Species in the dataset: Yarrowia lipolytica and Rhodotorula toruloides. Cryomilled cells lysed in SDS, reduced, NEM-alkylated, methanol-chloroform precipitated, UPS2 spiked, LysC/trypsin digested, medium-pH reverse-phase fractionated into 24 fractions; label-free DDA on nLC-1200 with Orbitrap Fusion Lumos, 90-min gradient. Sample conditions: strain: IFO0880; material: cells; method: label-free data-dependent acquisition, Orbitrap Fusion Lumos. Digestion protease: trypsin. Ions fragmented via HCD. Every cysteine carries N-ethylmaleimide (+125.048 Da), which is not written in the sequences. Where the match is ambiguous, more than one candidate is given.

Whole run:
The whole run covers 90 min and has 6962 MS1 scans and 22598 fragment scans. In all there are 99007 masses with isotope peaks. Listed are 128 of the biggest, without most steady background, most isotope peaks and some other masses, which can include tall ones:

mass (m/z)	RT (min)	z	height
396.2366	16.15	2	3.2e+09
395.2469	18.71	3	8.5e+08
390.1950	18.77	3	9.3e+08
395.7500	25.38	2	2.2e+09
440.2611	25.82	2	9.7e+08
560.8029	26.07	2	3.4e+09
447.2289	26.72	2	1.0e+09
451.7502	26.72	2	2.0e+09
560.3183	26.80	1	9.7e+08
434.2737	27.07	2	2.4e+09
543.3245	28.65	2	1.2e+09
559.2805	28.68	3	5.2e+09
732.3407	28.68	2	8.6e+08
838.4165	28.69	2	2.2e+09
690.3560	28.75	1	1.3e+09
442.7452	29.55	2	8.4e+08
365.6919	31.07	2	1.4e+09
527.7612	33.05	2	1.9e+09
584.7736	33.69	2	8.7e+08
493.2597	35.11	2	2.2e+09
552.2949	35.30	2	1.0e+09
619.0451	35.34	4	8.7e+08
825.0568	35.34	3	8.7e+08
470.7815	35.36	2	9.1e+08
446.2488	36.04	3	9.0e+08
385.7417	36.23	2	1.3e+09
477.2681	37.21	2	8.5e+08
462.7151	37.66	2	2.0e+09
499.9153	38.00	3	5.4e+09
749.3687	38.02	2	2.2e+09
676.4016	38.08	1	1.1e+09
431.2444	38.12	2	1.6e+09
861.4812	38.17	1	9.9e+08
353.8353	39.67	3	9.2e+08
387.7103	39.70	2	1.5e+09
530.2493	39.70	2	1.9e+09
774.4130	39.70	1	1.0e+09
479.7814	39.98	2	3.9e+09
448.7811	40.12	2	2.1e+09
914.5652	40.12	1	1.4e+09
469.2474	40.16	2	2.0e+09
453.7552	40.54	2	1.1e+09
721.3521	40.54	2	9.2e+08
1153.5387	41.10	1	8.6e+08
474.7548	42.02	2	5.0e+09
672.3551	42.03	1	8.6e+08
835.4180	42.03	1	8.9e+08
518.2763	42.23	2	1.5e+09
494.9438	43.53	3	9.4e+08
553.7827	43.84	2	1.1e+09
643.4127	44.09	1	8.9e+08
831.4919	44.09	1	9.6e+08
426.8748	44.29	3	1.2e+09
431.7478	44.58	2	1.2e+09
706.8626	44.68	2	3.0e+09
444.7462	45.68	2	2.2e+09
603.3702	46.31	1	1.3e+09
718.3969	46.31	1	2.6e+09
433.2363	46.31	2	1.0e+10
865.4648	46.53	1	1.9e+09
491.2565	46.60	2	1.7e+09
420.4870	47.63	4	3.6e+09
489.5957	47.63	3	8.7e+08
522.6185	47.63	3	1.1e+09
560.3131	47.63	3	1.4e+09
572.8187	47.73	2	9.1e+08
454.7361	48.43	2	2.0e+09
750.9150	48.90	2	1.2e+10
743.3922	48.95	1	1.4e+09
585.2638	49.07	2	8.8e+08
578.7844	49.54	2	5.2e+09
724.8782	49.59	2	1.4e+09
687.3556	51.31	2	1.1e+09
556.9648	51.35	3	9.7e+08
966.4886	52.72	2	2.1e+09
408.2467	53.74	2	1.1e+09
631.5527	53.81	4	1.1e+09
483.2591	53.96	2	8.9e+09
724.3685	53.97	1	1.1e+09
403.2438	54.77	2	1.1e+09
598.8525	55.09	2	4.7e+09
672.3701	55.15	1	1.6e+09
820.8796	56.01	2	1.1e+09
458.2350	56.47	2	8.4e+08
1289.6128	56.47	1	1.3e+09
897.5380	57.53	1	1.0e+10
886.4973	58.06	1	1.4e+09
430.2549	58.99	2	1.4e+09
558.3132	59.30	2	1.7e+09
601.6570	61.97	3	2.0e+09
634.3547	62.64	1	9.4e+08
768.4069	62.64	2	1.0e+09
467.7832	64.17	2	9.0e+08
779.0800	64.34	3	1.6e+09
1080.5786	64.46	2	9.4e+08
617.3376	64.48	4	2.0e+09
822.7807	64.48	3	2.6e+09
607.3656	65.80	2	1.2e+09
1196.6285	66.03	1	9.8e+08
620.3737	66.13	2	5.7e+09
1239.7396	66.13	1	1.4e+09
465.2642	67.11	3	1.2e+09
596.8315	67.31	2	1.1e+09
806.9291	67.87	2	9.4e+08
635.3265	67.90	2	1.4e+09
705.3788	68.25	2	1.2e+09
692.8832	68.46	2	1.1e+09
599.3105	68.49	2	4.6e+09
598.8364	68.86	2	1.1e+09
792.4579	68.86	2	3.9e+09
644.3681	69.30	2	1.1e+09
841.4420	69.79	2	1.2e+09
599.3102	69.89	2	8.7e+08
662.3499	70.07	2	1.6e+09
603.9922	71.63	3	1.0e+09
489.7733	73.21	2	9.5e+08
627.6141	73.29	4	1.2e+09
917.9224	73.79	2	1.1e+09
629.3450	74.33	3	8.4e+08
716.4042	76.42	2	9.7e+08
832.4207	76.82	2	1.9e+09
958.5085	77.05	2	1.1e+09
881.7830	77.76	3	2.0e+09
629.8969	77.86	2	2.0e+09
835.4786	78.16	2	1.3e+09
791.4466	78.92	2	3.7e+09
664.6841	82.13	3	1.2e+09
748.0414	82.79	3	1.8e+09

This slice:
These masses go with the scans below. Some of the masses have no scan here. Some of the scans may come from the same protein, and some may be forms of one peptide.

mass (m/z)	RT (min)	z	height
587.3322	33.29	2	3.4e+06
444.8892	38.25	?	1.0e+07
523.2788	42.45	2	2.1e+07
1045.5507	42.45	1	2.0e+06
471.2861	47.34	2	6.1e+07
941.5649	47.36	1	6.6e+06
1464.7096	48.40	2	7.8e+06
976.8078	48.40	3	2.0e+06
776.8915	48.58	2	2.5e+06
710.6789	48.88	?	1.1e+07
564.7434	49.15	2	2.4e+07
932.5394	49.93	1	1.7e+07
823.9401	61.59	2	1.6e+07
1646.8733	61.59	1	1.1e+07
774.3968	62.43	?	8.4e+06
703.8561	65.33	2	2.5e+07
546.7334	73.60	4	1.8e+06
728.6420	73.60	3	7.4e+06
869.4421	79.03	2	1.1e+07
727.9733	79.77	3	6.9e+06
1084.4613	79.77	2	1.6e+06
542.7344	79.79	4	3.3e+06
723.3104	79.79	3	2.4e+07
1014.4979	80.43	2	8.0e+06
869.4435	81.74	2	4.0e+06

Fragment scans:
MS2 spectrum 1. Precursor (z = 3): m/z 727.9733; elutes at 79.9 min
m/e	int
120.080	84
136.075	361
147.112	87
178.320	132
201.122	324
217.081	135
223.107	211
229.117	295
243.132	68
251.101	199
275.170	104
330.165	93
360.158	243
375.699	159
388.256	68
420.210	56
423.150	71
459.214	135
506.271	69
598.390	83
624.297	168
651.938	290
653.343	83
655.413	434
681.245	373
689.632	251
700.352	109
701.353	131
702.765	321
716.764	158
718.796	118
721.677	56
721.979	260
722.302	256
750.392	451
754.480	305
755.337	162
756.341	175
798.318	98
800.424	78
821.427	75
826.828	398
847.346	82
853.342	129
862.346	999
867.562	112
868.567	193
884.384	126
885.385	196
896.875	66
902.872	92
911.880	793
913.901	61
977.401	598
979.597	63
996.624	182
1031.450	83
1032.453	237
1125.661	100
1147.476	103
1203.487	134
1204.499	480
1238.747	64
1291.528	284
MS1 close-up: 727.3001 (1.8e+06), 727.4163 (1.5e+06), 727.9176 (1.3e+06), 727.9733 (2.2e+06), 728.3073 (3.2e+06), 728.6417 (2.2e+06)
Best hit: DLMVAGGMESMSNAPFYAPR with a calcium ion in place of two protons (+37.947 Da) (unlocalised)
Estimated confidence: toss-up
From: acetyl-CoA C-acetyltransferase (AAT19DRAFT_8678, A0A2T0AI07), if the peptide is right
Labelled peaks: immonium F (120.080) | immonium Y (136.075) | a2 (201.122) | b2 (229.117) | b3 (360.158) | y6 2+ (375.699) | y4 (506.271) | y18 3+ (651.938) | y5 (653.343) | y19 3+ (689.632) | precursor-NH3 3+ (722.302) | y6 (750.392) | y14 2+ (798.318) | y7 (821.427) | y15 2+ (826.828) | y16-H2O 2+ (853.342) | y16 2+ (862.346) | y17-H2O 2+ (902.872) | y17 2+ (911.880) | y18 2+ (977.401)

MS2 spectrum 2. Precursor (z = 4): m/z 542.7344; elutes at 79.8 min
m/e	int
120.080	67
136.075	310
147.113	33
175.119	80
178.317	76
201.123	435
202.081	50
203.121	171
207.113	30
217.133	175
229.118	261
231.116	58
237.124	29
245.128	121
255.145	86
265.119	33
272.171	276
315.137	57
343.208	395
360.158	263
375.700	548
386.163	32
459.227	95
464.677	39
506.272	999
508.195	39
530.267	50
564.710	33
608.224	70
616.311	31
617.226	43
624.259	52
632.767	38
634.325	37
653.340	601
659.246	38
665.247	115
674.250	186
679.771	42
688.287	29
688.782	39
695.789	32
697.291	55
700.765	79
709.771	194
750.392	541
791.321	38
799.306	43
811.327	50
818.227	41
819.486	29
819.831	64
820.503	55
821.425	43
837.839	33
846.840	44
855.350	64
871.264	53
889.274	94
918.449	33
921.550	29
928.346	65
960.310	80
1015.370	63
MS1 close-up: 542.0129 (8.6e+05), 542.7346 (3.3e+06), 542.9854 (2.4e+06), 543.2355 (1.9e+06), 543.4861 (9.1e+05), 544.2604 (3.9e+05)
Best hit: DLMVAGGMESMSNAPFYAPR, carrying an aluminium ion in place of three protons (+23.958 Da) at an undetermined site
Estimated confidence: very likely
From: acetyl-CoA C-acetyltransferase (AAT19DRAFT_8678, A0A2T0AI07)
Labelled peaks: immonium F (120.080) | immonium Y (136.075) | y1 (175.119) | a2 (201.123) | internal SN (202.081) | internal MV-CO (203.121) | b2 (229.118) | internal MV (231.116) | y4-NH3 2+ (245.128) | y2-NH3 (255.145) | y2 (272.171) | y3 (343.208) | b3 (360.158) | y6 2+ (375.700) | b4 (459.227) | y4 (506.272) | b5 (530.267) | y5 (653.340) | y12-H2O 2+ (688.287) | y12-NH3 2+ (688.782) | y12 2+ (697.291) | y6 (750.392) | y14 2+ (791.321) | y15-NH3 2+ (811.327) | y15 2+ (819.831) | y7 (821.425) | y16-NH3 2+ (846.840) | y16 2+ (855.350) | y8-NH3 (918.449) | b9 (928.346) | b10 (1015.370)

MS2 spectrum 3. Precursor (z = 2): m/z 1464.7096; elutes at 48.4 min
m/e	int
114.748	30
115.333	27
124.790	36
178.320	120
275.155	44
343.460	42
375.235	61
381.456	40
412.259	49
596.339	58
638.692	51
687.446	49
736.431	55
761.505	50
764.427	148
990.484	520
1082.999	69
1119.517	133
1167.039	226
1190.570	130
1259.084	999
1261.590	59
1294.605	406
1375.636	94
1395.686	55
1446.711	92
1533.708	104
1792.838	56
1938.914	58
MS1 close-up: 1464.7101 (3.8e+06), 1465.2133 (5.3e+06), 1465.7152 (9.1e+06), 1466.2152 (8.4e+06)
Best hit: LGGIAPSPAPSSTSTASANAAEPSSSQESLR
Estimated confidence: very likely
From: RING-type E3 ubiquitin transferase (FGENESH: predicted gene_1.545, A0A0K3C4V6)
Labelled peaks: y3 (375.235) | b5 (412.259) | b7 (596.339) | a9 (736.431) | b9 (764.427) | y9 (990.484) | y22 2+ (1082.999) | y10 (1119.517) | y24 2+ (1167.039) | y11 (1190.570) | y26 2+ (1259.084) | y12 (1261.590) | y27 2+ (1294.605) | y13 (1375.636) | b16 (1395.686) | y15 (1533.708) | y18 (1792.838) | b22 (1938.914)

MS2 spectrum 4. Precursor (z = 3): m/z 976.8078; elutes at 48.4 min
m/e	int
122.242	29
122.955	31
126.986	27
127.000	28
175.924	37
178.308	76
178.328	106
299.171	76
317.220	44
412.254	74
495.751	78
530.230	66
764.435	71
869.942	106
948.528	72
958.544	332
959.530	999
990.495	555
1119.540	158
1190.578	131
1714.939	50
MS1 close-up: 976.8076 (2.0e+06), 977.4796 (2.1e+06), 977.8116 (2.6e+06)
The same neutral mass as scan 3, in a different charge state and at about the same time. Recurring here: that scan's b9, y9, y10 and y11.
Best hit: LGGIAPSPAPSSTSTASANAAEPSSSQESLR
Estimated confidence: toss-up
From: RING-type E3 ubiquitin transferase (FGENESH: predicted gene_1.545, A0A0K3C4V6), if the peptide is right
Labelled peaks: y9 2+ (495.751) | b9 (764.435) | b11 (948.528) | y9 (990.495) | y10 (1119.540) | y11 (1190.578)

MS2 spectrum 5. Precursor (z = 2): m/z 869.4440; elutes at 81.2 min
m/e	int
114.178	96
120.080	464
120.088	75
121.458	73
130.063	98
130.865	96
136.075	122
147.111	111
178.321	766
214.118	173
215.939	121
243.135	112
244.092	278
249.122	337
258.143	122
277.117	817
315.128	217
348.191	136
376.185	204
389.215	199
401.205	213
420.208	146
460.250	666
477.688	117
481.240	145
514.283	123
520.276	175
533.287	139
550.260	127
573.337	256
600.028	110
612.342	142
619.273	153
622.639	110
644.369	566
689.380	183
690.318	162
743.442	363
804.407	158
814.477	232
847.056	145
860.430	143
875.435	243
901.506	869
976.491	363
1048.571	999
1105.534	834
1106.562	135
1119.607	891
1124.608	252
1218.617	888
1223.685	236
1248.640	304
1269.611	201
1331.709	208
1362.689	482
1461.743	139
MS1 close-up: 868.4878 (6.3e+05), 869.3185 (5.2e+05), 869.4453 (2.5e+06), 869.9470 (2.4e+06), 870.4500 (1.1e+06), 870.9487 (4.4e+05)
Best hit: FEVNEAFSAVAIANQK
Estimated confidence: near certain
From: acetyl-CoA C-acetyltransferase (AAT19DRAFT_8678, A0A2T0AI07)
Labelled peaks: immonium F (120.080) | y1 (147.111) | internal VN (214.118) | internal NE (244.092) | a2 (249.122) | y2-NH3 (258.143) | b2 (277.117) | internal NEA (315.128) | a3 (348.191) | b3 (376.185) | y3 (389.215) | y4 (460.250) | y5 (573.337) | b5 (619.273) | y6 (644.369) | b6 (690.318) | y7 (743.442) | y8 (814.477) | precursor-H2O 2+ (860.430) | y9 (901.506) | y10 (1048.571) | y11 (1119.607) | y12 (1248.640) | y13 (1362.689) | y14 (1461.743)

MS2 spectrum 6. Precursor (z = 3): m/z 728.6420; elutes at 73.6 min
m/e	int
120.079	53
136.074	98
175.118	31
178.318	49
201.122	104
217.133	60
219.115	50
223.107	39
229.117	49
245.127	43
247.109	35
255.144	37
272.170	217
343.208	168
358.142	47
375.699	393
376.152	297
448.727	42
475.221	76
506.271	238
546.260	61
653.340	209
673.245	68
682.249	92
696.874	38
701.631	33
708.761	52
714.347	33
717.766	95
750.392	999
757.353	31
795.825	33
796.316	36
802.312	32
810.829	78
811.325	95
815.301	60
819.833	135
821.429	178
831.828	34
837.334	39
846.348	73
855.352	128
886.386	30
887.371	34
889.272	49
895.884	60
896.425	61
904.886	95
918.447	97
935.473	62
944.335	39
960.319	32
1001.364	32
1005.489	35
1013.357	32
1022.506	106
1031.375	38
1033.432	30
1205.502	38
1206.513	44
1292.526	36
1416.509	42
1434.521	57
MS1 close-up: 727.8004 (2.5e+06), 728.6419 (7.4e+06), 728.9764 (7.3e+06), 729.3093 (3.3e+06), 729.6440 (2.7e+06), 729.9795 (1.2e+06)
Relative to scan 2, the neutral mass is about 16.00 Da heavier. Shared peaks include that scan's y3, y4, y5, y6, y6 2+, y7, y15 2+ and y16 2+. Shifted by that mass: scan 2's b3 to 376.152, b4 to 475.221, b5 to 546.260, b9 to 944.335, b10 to 1031.375.
Best hit: DLM(ox)VAGGMESMSNAPFYAPR with an aluminium ion in place of three protons (+23.958 Da); the site is not settled
Estimated confidence: very likely
From: acetyl-CoA C-acetyltransferase (AAT19DRAFT_8678, A0A2T0AI07)
Labelled peaks: immonium F (120.079) | immonium Y (136.074) | y1 (175.118) | a2 (201.122) | internal M(ox)V-CO (219.115) | b2 (229.117) | y4-NH3 2+ (245.127) | internal M(ox)V (247.109) | y2-NH3 (255.144) | y2 (272.170) | y3 (343.208) | b3-H2O (358.142) | y6 2+ (375.699) | b3 (376.152) | b4 (475.221) | y4 (506.271) | b5 (546.260) | y5 (653.340) | y6 (750.392) | y15-H2O 2+ (810.829) | y15-NH3 2+ (811.325) | y15 2+ (819.833) | y7 (821.429) | y16-H2O 2+ (846.348) | y16 2+ (855.352) | y17-H2O 2+ (895.884) | y17 2+ (904.886) | y8-NH3 (918.447) | y8 (935.473) | b9 (944.335) | b10-H2O (1013.357) | y9 (1022.506) | b10 (1031.375) | b14-H2O (1416.509) | b14 (1434.521)

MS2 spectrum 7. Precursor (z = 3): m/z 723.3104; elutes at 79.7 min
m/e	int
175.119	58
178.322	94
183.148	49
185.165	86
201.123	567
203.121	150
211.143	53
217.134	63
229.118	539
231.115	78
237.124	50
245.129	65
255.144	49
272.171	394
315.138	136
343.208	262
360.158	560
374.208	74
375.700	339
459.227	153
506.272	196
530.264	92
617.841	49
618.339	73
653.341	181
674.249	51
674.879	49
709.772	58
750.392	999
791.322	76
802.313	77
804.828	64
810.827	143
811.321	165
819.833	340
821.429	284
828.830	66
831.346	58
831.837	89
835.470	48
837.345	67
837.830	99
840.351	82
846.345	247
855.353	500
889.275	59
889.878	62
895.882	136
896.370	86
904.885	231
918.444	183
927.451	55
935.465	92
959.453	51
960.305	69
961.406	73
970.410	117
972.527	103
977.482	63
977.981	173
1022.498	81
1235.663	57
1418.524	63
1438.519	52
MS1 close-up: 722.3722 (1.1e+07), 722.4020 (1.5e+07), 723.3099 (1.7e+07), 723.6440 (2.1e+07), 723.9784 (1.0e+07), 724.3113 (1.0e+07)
Same neutral mass as scan 2, at another charge and at about the same time. Shared peaks include that scan's y4, y5, y6, y6 2+, y7, y14 2+, y15 2+ and y16 2+.
Best hit: DLMVAGGMESMSNAPFYAPR, carrying an aluminium ion in place of three protons (+23.958 Da) at an undetermined site
Estimated confidence: very likely
From: acetyl-CoA C-acetyltransferase (AAT19DRAFT_8678, A0A2T0AI07)
Labelled peaks: y1 (175.119) | a2 (201.123) | internal MV-CO (203.121) | b2 (229.118) | internal MV (231.115) | y4-NH3 2+ (245.129) | y2-NH3 (255.144) | y2 (272.171) | y3 (343.208) | b3 (360.158) | y6 2+ (375.700) | b4 (459.227) | y4 (506.272) | b5 (530.264) | y5 (653.341) | y6 (750.392) | y14 2+ (791.322) | y15-H2O 2+ (810.827) | y15-NH3 2+ (811.321) | y15 2+ (819.833) | y7 (821.429) | y16-H2O 2+ (846.345) | y16 2+ (855.353) | y17-H2O 2+ (895.882) | y17-NH3 2+ (896.370) | y17 2+ (904.885) | y8-NH3 (918.444) | y8 (935.465) | y18-H2O 2+ (961.406) | y18 2+ (970.410) | y9 (1022.498) | b14 (1418.524)

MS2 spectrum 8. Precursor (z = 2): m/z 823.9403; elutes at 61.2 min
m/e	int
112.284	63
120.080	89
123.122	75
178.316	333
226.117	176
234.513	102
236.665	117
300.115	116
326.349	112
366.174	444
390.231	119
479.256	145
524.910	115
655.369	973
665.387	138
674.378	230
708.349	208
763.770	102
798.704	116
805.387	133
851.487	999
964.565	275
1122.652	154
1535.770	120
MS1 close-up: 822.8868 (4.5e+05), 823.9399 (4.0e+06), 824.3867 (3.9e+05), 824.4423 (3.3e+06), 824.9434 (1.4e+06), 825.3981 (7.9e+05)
Best hit: (ac)-ADAPQGTLPVPPATAAK
Estimated confidence: very likely
From: Tyrosine--tRNA ligase (FGENESH: predicted gene_9.331, A0A0K3CHC7)
Labelled peaks: internal PQ (226.117) | b3 (300.115) | y4 (390.231) | y7 (655.369) | y14 2+ (674.378) | y9 (851.487) | y10 (964.565)

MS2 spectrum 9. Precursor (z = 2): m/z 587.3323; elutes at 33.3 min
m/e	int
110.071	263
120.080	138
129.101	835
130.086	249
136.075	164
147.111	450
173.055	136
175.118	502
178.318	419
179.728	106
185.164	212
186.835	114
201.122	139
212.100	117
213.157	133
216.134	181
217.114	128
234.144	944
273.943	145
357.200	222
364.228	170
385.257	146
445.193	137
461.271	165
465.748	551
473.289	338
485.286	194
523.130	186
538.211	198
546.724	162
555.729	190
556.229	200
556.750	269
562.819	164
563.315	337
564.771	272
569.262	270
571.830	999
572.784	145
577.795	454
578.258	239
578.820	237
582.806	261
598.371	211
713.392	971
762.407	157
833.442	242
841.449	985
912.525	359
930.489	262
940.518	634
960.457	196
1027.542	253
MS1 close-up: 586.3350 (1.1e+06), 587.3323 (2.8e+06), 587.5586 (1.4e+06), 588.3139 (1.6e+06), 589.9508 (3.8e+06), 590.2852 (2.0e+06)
Best hit: RAGLSIDQVSK
Estimated confidence: near certain
From: acetyl-CoA C-acetyltransferase (AAT19DRAFT_8678, A0A2T0AI07)
Labelled peaks: y1-H2O (129.101) | y1-NH3 (130.086) | y1 (147.111) | y2-H2O (216.134) | y2-NH3 (217.114) | y2 (234.144) | b7 2+ (357.200) | y4 (461.271) | b5 (485.286) | precursor-NH3 2+ (578.820) | b6 (598.371) | b7 (713.392) | b8 (841.449) | a9 (912.525) | b9 (940.518) | b10 (1027.542)

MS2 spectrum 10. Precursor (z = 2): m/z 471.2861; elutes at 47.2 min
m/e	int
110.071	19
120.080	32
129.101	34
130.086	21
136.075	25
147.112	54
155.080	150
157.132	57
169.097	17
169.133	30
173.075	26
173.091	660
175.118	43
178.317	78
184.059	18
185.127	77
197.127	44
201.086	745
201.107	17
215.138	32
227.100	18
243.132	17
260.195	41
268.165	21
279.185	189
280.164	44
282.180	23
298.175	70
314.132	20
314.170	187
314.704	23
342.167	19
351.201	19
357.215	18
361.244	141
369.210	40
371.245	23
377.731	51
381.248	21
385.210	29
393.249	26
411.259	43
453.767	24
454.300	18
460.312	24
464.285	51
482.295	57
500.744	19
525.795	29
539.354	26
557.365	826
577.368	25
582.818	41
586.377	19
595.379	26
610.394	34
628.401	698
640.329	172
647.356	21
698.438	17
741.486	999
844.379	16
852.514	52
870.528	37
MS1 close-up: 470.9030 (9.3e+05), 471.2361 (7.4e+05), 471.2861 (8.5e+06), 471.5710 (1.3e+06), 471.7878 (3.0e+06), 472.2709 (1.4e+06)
Best hit: AEIAPVTLK
Estimated confidence: near certain
From: acetyl-CoA C-acetyltransferase (AAT19DRAFT_8678, A0A2T0AI07)
Labelled peaks: y1-H2O (129.101) | y1-NH3 (130.086) | y1 (147.112) | internal IA-CO (157.132) | internal AP (169.097) | internal PV-CO (169.133) | a2 (173.091) | internal IA (185.127) | internal PV (197.127) | b2 (201.086) | internal TL (215.138) | internal EI (243.132) | y2 (260.195) | internal APV (268.165) | y5 2+ (279.185) | internal PVT-H2O (280.164) | internal IAP (282.180) | internal PVT (298.175) | b3 (314.170) | y6 2+ (314.704) | a4 (357.215) | y3 (361.244) | internal APVT (369.210) | y7 2+ (371.245) | internal IAPV (381.248) | b4 (385.210) | internal PVTL (411.259) | y4 (460.312) | y5-H2O (539.354) | y5 (557.365) | y6-H2O (610.394) | y6 (628.401) | y7 (741.486) | y8-H2O (852.514) | y8 (870.528)

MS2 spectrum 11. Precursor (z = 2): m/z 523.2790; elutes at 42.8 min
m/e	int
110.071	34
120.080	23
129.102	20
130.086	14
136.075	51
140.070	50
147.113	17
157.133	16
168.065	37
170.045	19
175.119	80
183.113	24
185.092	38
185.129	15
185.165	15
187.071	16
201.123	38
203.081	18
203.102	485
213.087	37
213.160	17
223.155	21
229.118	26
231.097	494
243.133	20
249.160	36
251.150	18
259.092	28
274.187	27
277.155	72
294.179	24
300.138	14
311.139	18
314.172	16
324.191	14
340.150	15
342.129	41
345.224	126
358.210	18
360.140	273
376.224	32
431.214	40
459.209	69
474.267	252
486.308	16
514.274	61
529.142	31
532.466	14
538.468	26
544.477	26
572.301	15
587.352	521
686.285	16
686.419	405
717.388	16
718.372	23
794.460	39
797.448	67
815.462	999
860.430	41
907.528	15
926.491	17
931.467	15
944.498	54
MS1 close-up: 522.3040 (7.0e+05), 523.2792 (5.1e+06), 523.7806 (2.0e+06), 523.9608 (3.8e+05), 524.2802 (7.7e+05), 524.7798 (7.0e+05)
Best hit: TEEVLEAVR
Estimated confidence: near certain
From: BY PROTMAP: gi|472584014|gb|EMS21630.1| aminocarboxymuconate-semialdehyde decarboxylase [Rhodosporidium toruloides NP11] gi|647400345|emb|CDR45740.1| RHTO0S11e03928g1_1 [Rhodosporidium toruloides] (FGENESH: predicted gene_3.151, A0A0K3C812)
Labelled peaks: y1 (175.119) | internal VL-CO (185.165) | internal EV-CO (201.123) | a2 (203.102) | b2-H2O (213.087) | internal VL (213.160) | internal EV (229.118) | b2 (231.097) | internal LE (243.133) | internal EE (259.092) | y2 (274.187) | y5 2+ (294.179) | internal LEA (314.172) | b3-H2O (342.129) | y3 (345.224) | b3 (360.140) | a4 (431.214) | b4 (459.209) | y4 (474.267) | precursor-H2O 2+ (514.274) | y5 (587.352) | y6 (686.419) | y7-H2O (797.448) | y7 (815.462) | y8-H2O (926.491) | y8 (944.498)

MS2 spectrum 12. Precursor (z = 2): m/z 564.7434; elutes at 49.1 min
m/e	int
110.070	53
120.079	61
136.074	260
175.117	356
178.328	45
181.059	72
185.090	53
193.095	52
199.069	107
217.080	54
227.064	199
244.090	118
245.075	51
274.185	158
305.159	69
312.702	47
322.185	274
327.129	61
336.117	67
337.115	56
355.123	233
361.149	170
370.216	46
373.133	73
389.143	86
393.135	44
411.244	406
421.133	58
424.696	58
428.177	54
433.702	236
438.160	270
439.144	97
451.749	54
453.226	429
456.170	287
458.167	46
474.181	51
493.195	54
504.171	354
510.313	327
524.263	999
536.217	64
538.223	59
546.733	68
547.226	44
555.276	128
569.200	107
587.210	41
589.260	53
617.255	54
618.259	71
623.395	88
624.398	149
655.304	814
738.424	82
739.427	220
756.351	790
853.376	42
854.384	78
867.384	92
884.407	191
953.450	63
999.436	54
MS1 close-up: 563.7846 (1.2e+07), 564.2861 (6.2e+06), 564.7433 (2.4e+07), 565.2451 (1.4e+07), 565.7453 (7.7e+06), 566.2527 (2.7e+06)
Best hit: EDQTMAMFR
Estimated confidence: near certain
From: Uncharacterized protein (FGENESH: predicted gene_13.198, A0A0K3CP80)
Labelled peaks: immonium F (120.079) | y1 (175.117) | a2 (217.080) | b2-H2O (227.064) | internal DQ (244.090) | b2 (245.075) | y2-NH3 (305.159) | y2 (322.185) | b3-H2O (355.123) | b3 (373.133) | y7-H2O 2+ (433.702) | y3 (453.226) | b4-H2O (456.170) | b4 (474.181) | y4 (524.263) | b5-H2O (587.210) | y5 (655.304) | y6 (756.351) | y7-NH3 (867.384) | y7 (884.407) | y8 (999.436)

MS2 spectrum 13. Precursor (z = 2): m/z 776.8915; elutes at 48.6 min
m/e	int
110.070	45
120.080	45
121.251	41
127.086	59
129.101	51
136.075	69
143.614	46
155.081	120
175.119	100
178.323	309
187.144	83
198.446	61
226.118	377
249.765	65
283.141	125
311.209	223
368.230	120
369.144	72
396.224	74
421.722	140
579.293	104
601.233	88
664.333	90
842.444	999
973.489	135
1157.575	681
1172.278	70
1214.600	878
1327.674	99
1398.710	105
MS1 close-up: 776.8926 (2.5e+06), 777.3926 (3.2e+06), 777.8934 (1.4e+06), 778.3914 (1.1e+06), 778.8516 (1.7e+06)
Best hit: GPALGPSMPPSSAVER
Estimated confidence: very likely
From: Uncharacterized protein (FGENESH: predicted gene_13.198, A0A0K3CP80)
Labelled peaks: a2 (127.086) | b2 (155.081) | y1 (175.119) | b3 (226.118) | a5 (368.230) | b5 (396.224) | y8 2+ (421.722) | y11 2+ (579.293) | y13 2+ (664.333) | y8 (842.444) | y9 (973.489) | y11 (1157.575) | y12 (1214.600) | y13 (1327.674) | y14 (1398.710)

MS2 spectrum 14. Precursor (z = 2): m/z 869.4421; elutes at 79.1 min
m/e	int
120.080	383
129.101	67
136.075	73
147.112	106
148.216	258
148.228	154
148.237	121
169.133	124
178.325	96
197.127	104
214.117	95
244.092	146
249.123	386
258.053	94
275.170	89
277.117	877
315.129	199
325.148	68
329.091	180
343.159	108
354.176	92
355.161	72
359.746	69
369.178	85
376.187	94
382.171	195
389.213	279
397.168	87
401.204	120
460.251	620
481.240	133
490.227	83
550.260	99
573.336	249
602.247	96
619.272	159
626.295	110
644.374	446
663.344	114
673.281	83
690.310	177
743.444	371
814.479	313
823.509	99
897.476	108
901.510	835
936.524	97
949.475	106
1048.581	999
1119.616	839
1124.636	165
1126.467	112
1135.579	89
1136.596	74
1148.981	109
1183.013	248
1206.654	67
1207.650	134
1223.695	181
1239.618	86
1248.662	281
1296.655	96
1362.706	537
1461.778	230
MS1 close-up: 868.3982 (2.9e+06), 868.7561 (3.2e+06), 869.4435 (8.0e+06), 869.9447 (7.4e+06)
The same precursor as scan 5, but 2 min earlier. Shared peaks include that scan's y6, y7, y8, y9, y10, y11, y12 and y13.
Best hit: FEVNEAFSAVAIANQK
Estimated confidence: near certain
From: acetyl-CoA C-acetyltransferase (AAT19DRAFT_8678, A0A2T0AI07)
Labelled peaks: immonium F (120.080) | y1-H2O (129.101) | y1 (147.112) | internal VN (214.117) | internal NE (244.092) | a2 (249.123) | y2 (275.170) | b2 (277.117) | internal NEA (315.129) | internal EVN-H2O (325.148) | internal EVN (343.159) | b3 (376.187) | y3 (389.213) | y4 (460.251) | b4 (490.227) | y5 (573.336) | b5-NH3 (602.247) | b5 (619.272) | y6 (644.374) | b6-NH3 (673.281) | b6 (690.310) | y7 (743.444) | y8 (814.479) | y9 (901.510) | y10 (1048.581) | y11 (1119.616) | y12 (1248.662) | y13 (1362.706) | y14 (1461.778)

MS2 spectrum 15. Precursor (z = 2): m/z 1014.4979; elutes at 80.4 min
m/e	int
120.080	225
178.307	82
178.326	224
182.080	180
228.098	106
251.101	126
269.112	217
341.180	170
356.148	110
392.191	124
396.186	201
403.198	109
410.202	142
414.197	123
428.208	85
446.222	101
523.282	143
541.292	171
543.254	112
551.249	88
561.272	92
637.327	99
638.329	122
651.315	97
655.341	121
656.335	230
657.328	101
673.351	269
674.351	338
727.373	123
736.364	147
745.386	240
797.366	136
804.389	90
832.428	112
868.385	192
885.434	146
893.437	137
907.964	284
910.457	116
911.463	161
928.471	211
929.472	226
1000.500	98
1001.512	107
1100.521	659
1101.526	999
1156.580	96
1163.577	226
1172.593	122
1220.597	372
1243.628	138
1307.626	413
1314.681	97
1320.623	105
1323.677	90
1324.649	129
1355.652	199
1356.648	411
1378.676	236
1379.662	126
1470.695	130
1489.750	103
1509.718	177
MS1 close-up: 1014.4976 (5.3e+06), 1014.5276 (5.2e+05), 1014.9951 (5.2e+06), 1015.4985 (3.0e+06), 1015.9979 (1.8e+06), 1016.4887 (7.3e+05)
Best hit: ASSISLNPSAPGSATFLASSY
Estimated confidence: likely
Lower-ranked matches: ASSISINPSAPGSATFLASSY - long shot
Mass alone cannot separate the I and L versions.
From: Elongation factor Ts, mitochondrial (FGENESH: predicted gene_17.84, A0A0K3CS77)
Labelled peaks for the first candidate: immonium F (120.080) | y1 (182.080) | b3-H2O (228.098) | y2-H2O (251.101) | y2 (269.112) | b4-H2O (341.180) | y3 (356.148) | internal PSAPG (410.202) | internal PGSAT (414.197) | b5-H2O (428.208) | b5 (446.222) | b6-H2O (541.292) | b7-H2O (655.341) | b7 (673.351) | b10-H2O (910.457) | b10 (928.471) | b10 isotope (929.472) | y11 (1100.521) | b15-NH3 (1324.649) | y14 (1355.652)

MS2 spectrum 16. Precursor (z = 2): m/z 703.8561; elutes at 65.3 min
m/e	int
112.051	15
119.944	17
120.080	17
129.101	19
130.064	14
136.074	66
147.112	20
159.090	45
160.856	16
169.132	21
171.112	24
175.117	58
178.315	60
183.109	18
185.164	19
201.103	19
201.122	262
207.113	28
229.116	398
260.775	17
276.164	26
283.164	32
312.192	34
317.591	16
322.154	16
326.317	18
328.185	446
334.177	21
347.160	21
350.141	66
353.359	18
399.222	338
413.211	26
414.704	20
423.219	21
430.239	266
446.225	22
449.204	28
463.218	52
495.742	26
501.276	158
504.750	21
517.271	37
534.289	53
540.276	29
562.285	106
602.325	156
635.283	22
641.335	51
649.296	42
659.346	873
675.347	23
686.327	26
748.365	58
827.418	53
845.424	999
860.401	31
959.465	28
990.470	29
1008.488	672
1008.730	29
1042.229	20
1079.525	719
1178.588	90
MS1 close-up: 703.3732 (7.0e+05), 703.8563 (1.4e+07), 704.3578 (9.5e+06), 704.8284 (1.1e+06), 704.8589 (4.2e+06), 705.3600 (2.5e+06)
Best hit: DLVAYWGTAPTGR
Estimated confidence: near certain
From: Tyrosine--tRNA ligase (FGENESH: predicted gene_9.331, A0A0K3CHC7)
Labelled peaks: immonium Y (136.074) | immonium W (159.090) | internal VA (171.112) | y1 (175.117) | a2 (201.122) | b2 (229.116) | b3 (328.185) | internal VAY (334.177) | b4 (399.222) | y4-NH3 (413.211) | y8-NH3 2+ (414.704) | y8 2+ (423.219) | y4 (430.239) | y9-H2O 2+ (495.742) | y5 (501.276) | y9 2+ (504.750) | a5 (534.289) | b5 (562.285) | y6 (602.325) | y7-H2O (641.335) | y7 (659.346) | b6 (748.365) | y8-H2O (827.418) | y8 (845.424) | b9-H2O (959.465) | y9-H2O (990.470) | y9 (1008.488) | y10 (1079.525) | y11 (1178.588)

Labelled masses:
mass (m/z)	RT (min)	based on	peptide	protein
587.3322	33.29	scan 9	RAGLSIDQVSK	acetyl-CoA C-acetyltransferase (A0A2T0AI07)
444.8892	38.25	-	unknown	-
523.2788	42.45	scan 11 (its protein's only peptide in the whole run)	TEEVLEAVR	BY PROTMAP: gi|472584014|gb|EMS21630.1| aminocarboxymuconate-semialdehyde decarboxylase [Rhodosporidium toruloides NP11] gi|647400345|emb|CDR45740.1| RHTO0S11e03928g1_1 [Rhodosporidium toruloides] (A0A0K3C812) (rests on one peptide)
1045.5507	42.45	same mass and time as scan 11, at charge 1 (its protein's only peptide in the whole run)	TEEVLEAVR	BY PROTMAP: gi|472584014|gb|EMS21630.1| aminocarboxymuconate-semialdehyde decarboxylase [Rhodosporidium toruloides NP11] gi|647400345|emb|CDR45740.1| RHTO0S11e03928g1_1 [Rhodosporidium toruloides] (A0A0K3C812) (rests on one peptide)
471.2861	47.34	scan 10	AEIAPVTLK	acetyl-CoA C-acetyltransferase (A0A2T0AI07)
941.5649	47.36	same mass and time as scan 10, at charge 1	AEIAPVTLK	acetyl-CoA C-acetyltransferase (A0A2T0AI07)
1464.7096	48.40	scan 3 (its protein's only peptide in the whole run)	LGGIAPSPAPSSTSTASANAAEPSSSQESLR	RING-type E3 ubiquitin transferase (A0A0K3C4V6) (rests on one peptide)
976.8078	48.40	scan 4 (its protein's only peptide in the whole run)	LGGIAPSPAPSSTSTASANAAEPSSSQESLR (uncertain)	RING-type E3 ubiquitin transferase (A0A0K3C4V6), if the peptide is right (rests on one peptide)
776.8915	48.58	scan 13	GPALGPSMPPSSAVER	Uncharacterized protein (A0A0K3CP80)
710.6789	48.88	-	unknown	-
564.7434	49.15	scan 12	EDQTMAMFR	Uncharacterized protein (A0A0K3CP80)
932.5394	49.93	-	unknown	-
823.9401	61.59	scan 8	(ac)-ADAPQGTLPVPPATAAK	Tyrosine--tRNA ligase (A0A0K3CHC7)
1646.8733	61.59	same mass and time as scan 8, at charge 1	(ac)-ADAPQGTLPVPPATAAK	Tyrosine--tRNA ligase (A0A0K3CHC7)
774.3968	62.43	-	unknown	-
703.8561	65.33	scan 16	DLVAYWGTAPTGR	Tyrosine--tRNA ligase (A0A0K3CHC7)
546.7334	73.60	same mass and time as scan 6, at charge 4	DLM(ox)VAGGMESMSNAPFYAPR with an aluminium ion in place of three protons (+23.958 Da) (unlocalised)	acetyl-CoA C-acetyltransferase (A0A2T0AI07)
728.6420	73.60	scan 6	DLM(ox)VAGGMESMSNAPFYAPR with an aluminium ion in place of three protons (+23.958 Da) (unlocalised)	acetyl-CoA C-acetyltransferase (A0A2T0AI07)
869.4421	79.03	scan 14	FEVNEAFSAVAIANQK	acetyl-CoA C-acetyltransferase (A0A2T0AI07)
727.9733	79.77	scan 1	DLMVAGGMESMSNAPFYAPR plus a calcium ion in place of two protons (+37.947 Da), site not determined (only a guess)	acetyl-CoA C-acetyltransferase (A0A2T0AI07), if the peptide is right
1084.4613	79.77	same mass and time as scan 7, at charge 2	DLMVAGGMESMSNAPFYAPR + an aluminium ion in place of three protons (+23.958 Da) (site open)	acetyl-CoA C-acetyltransferase (A0A2T0AI07)
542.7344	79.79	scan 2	DLMVAGGMESMSNAPFYAPR with an aluminium ion in place of three protons (+23.958 Da) (unlocalised)	acetyl-CoA C-acetyltransferase (A0A2T0AI07)
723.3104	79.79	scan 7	DLMVAGGMESMSNAPFYAPR with an aluminium ion in place of three protons (+23.958 Da); the site is not settled	acetyl-CoA C-acetyltransferase (A0A2T0AI07)
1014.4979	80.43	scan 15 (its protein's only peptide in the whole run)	ASSISLNPSAPGSATFLASSY (I or L uncertain)	Elongation factor Ts, mitochondrial (A0A0K3CS77) (rests on one peptide)
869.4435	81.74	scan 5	FEVNEAFSAVAIANQK	acetyl-CoA C-acetyltransferase (A0A2T0AI07)

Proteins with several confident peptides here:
- Scans 2, 5, 6, 7, 9, 10 and 14: 4 peptides of acetyl-CoA C-acetyltransferase (AAT19DRAFT_8678, A0A2T0AI07). These scans cover residues 175-194, 262-270 and 366-392 of its 454 residues. Scan 1 may belong here too.
- Scans 8 and 16: 2 peptides of Tyrosine--tRNA ligase (FGENESH: predicted gene_9.331, A0A0K3CHC7). These scans cover residues 2-18 and 49-61 of its 433 residues.
- Scans 12 and 13: 2 peptides of Uncharacterized protein (FGENESH: predicted gene_13.198, A0A0K3CP80). These scans cover residues 180-195 and 324-332 of its 340 residues.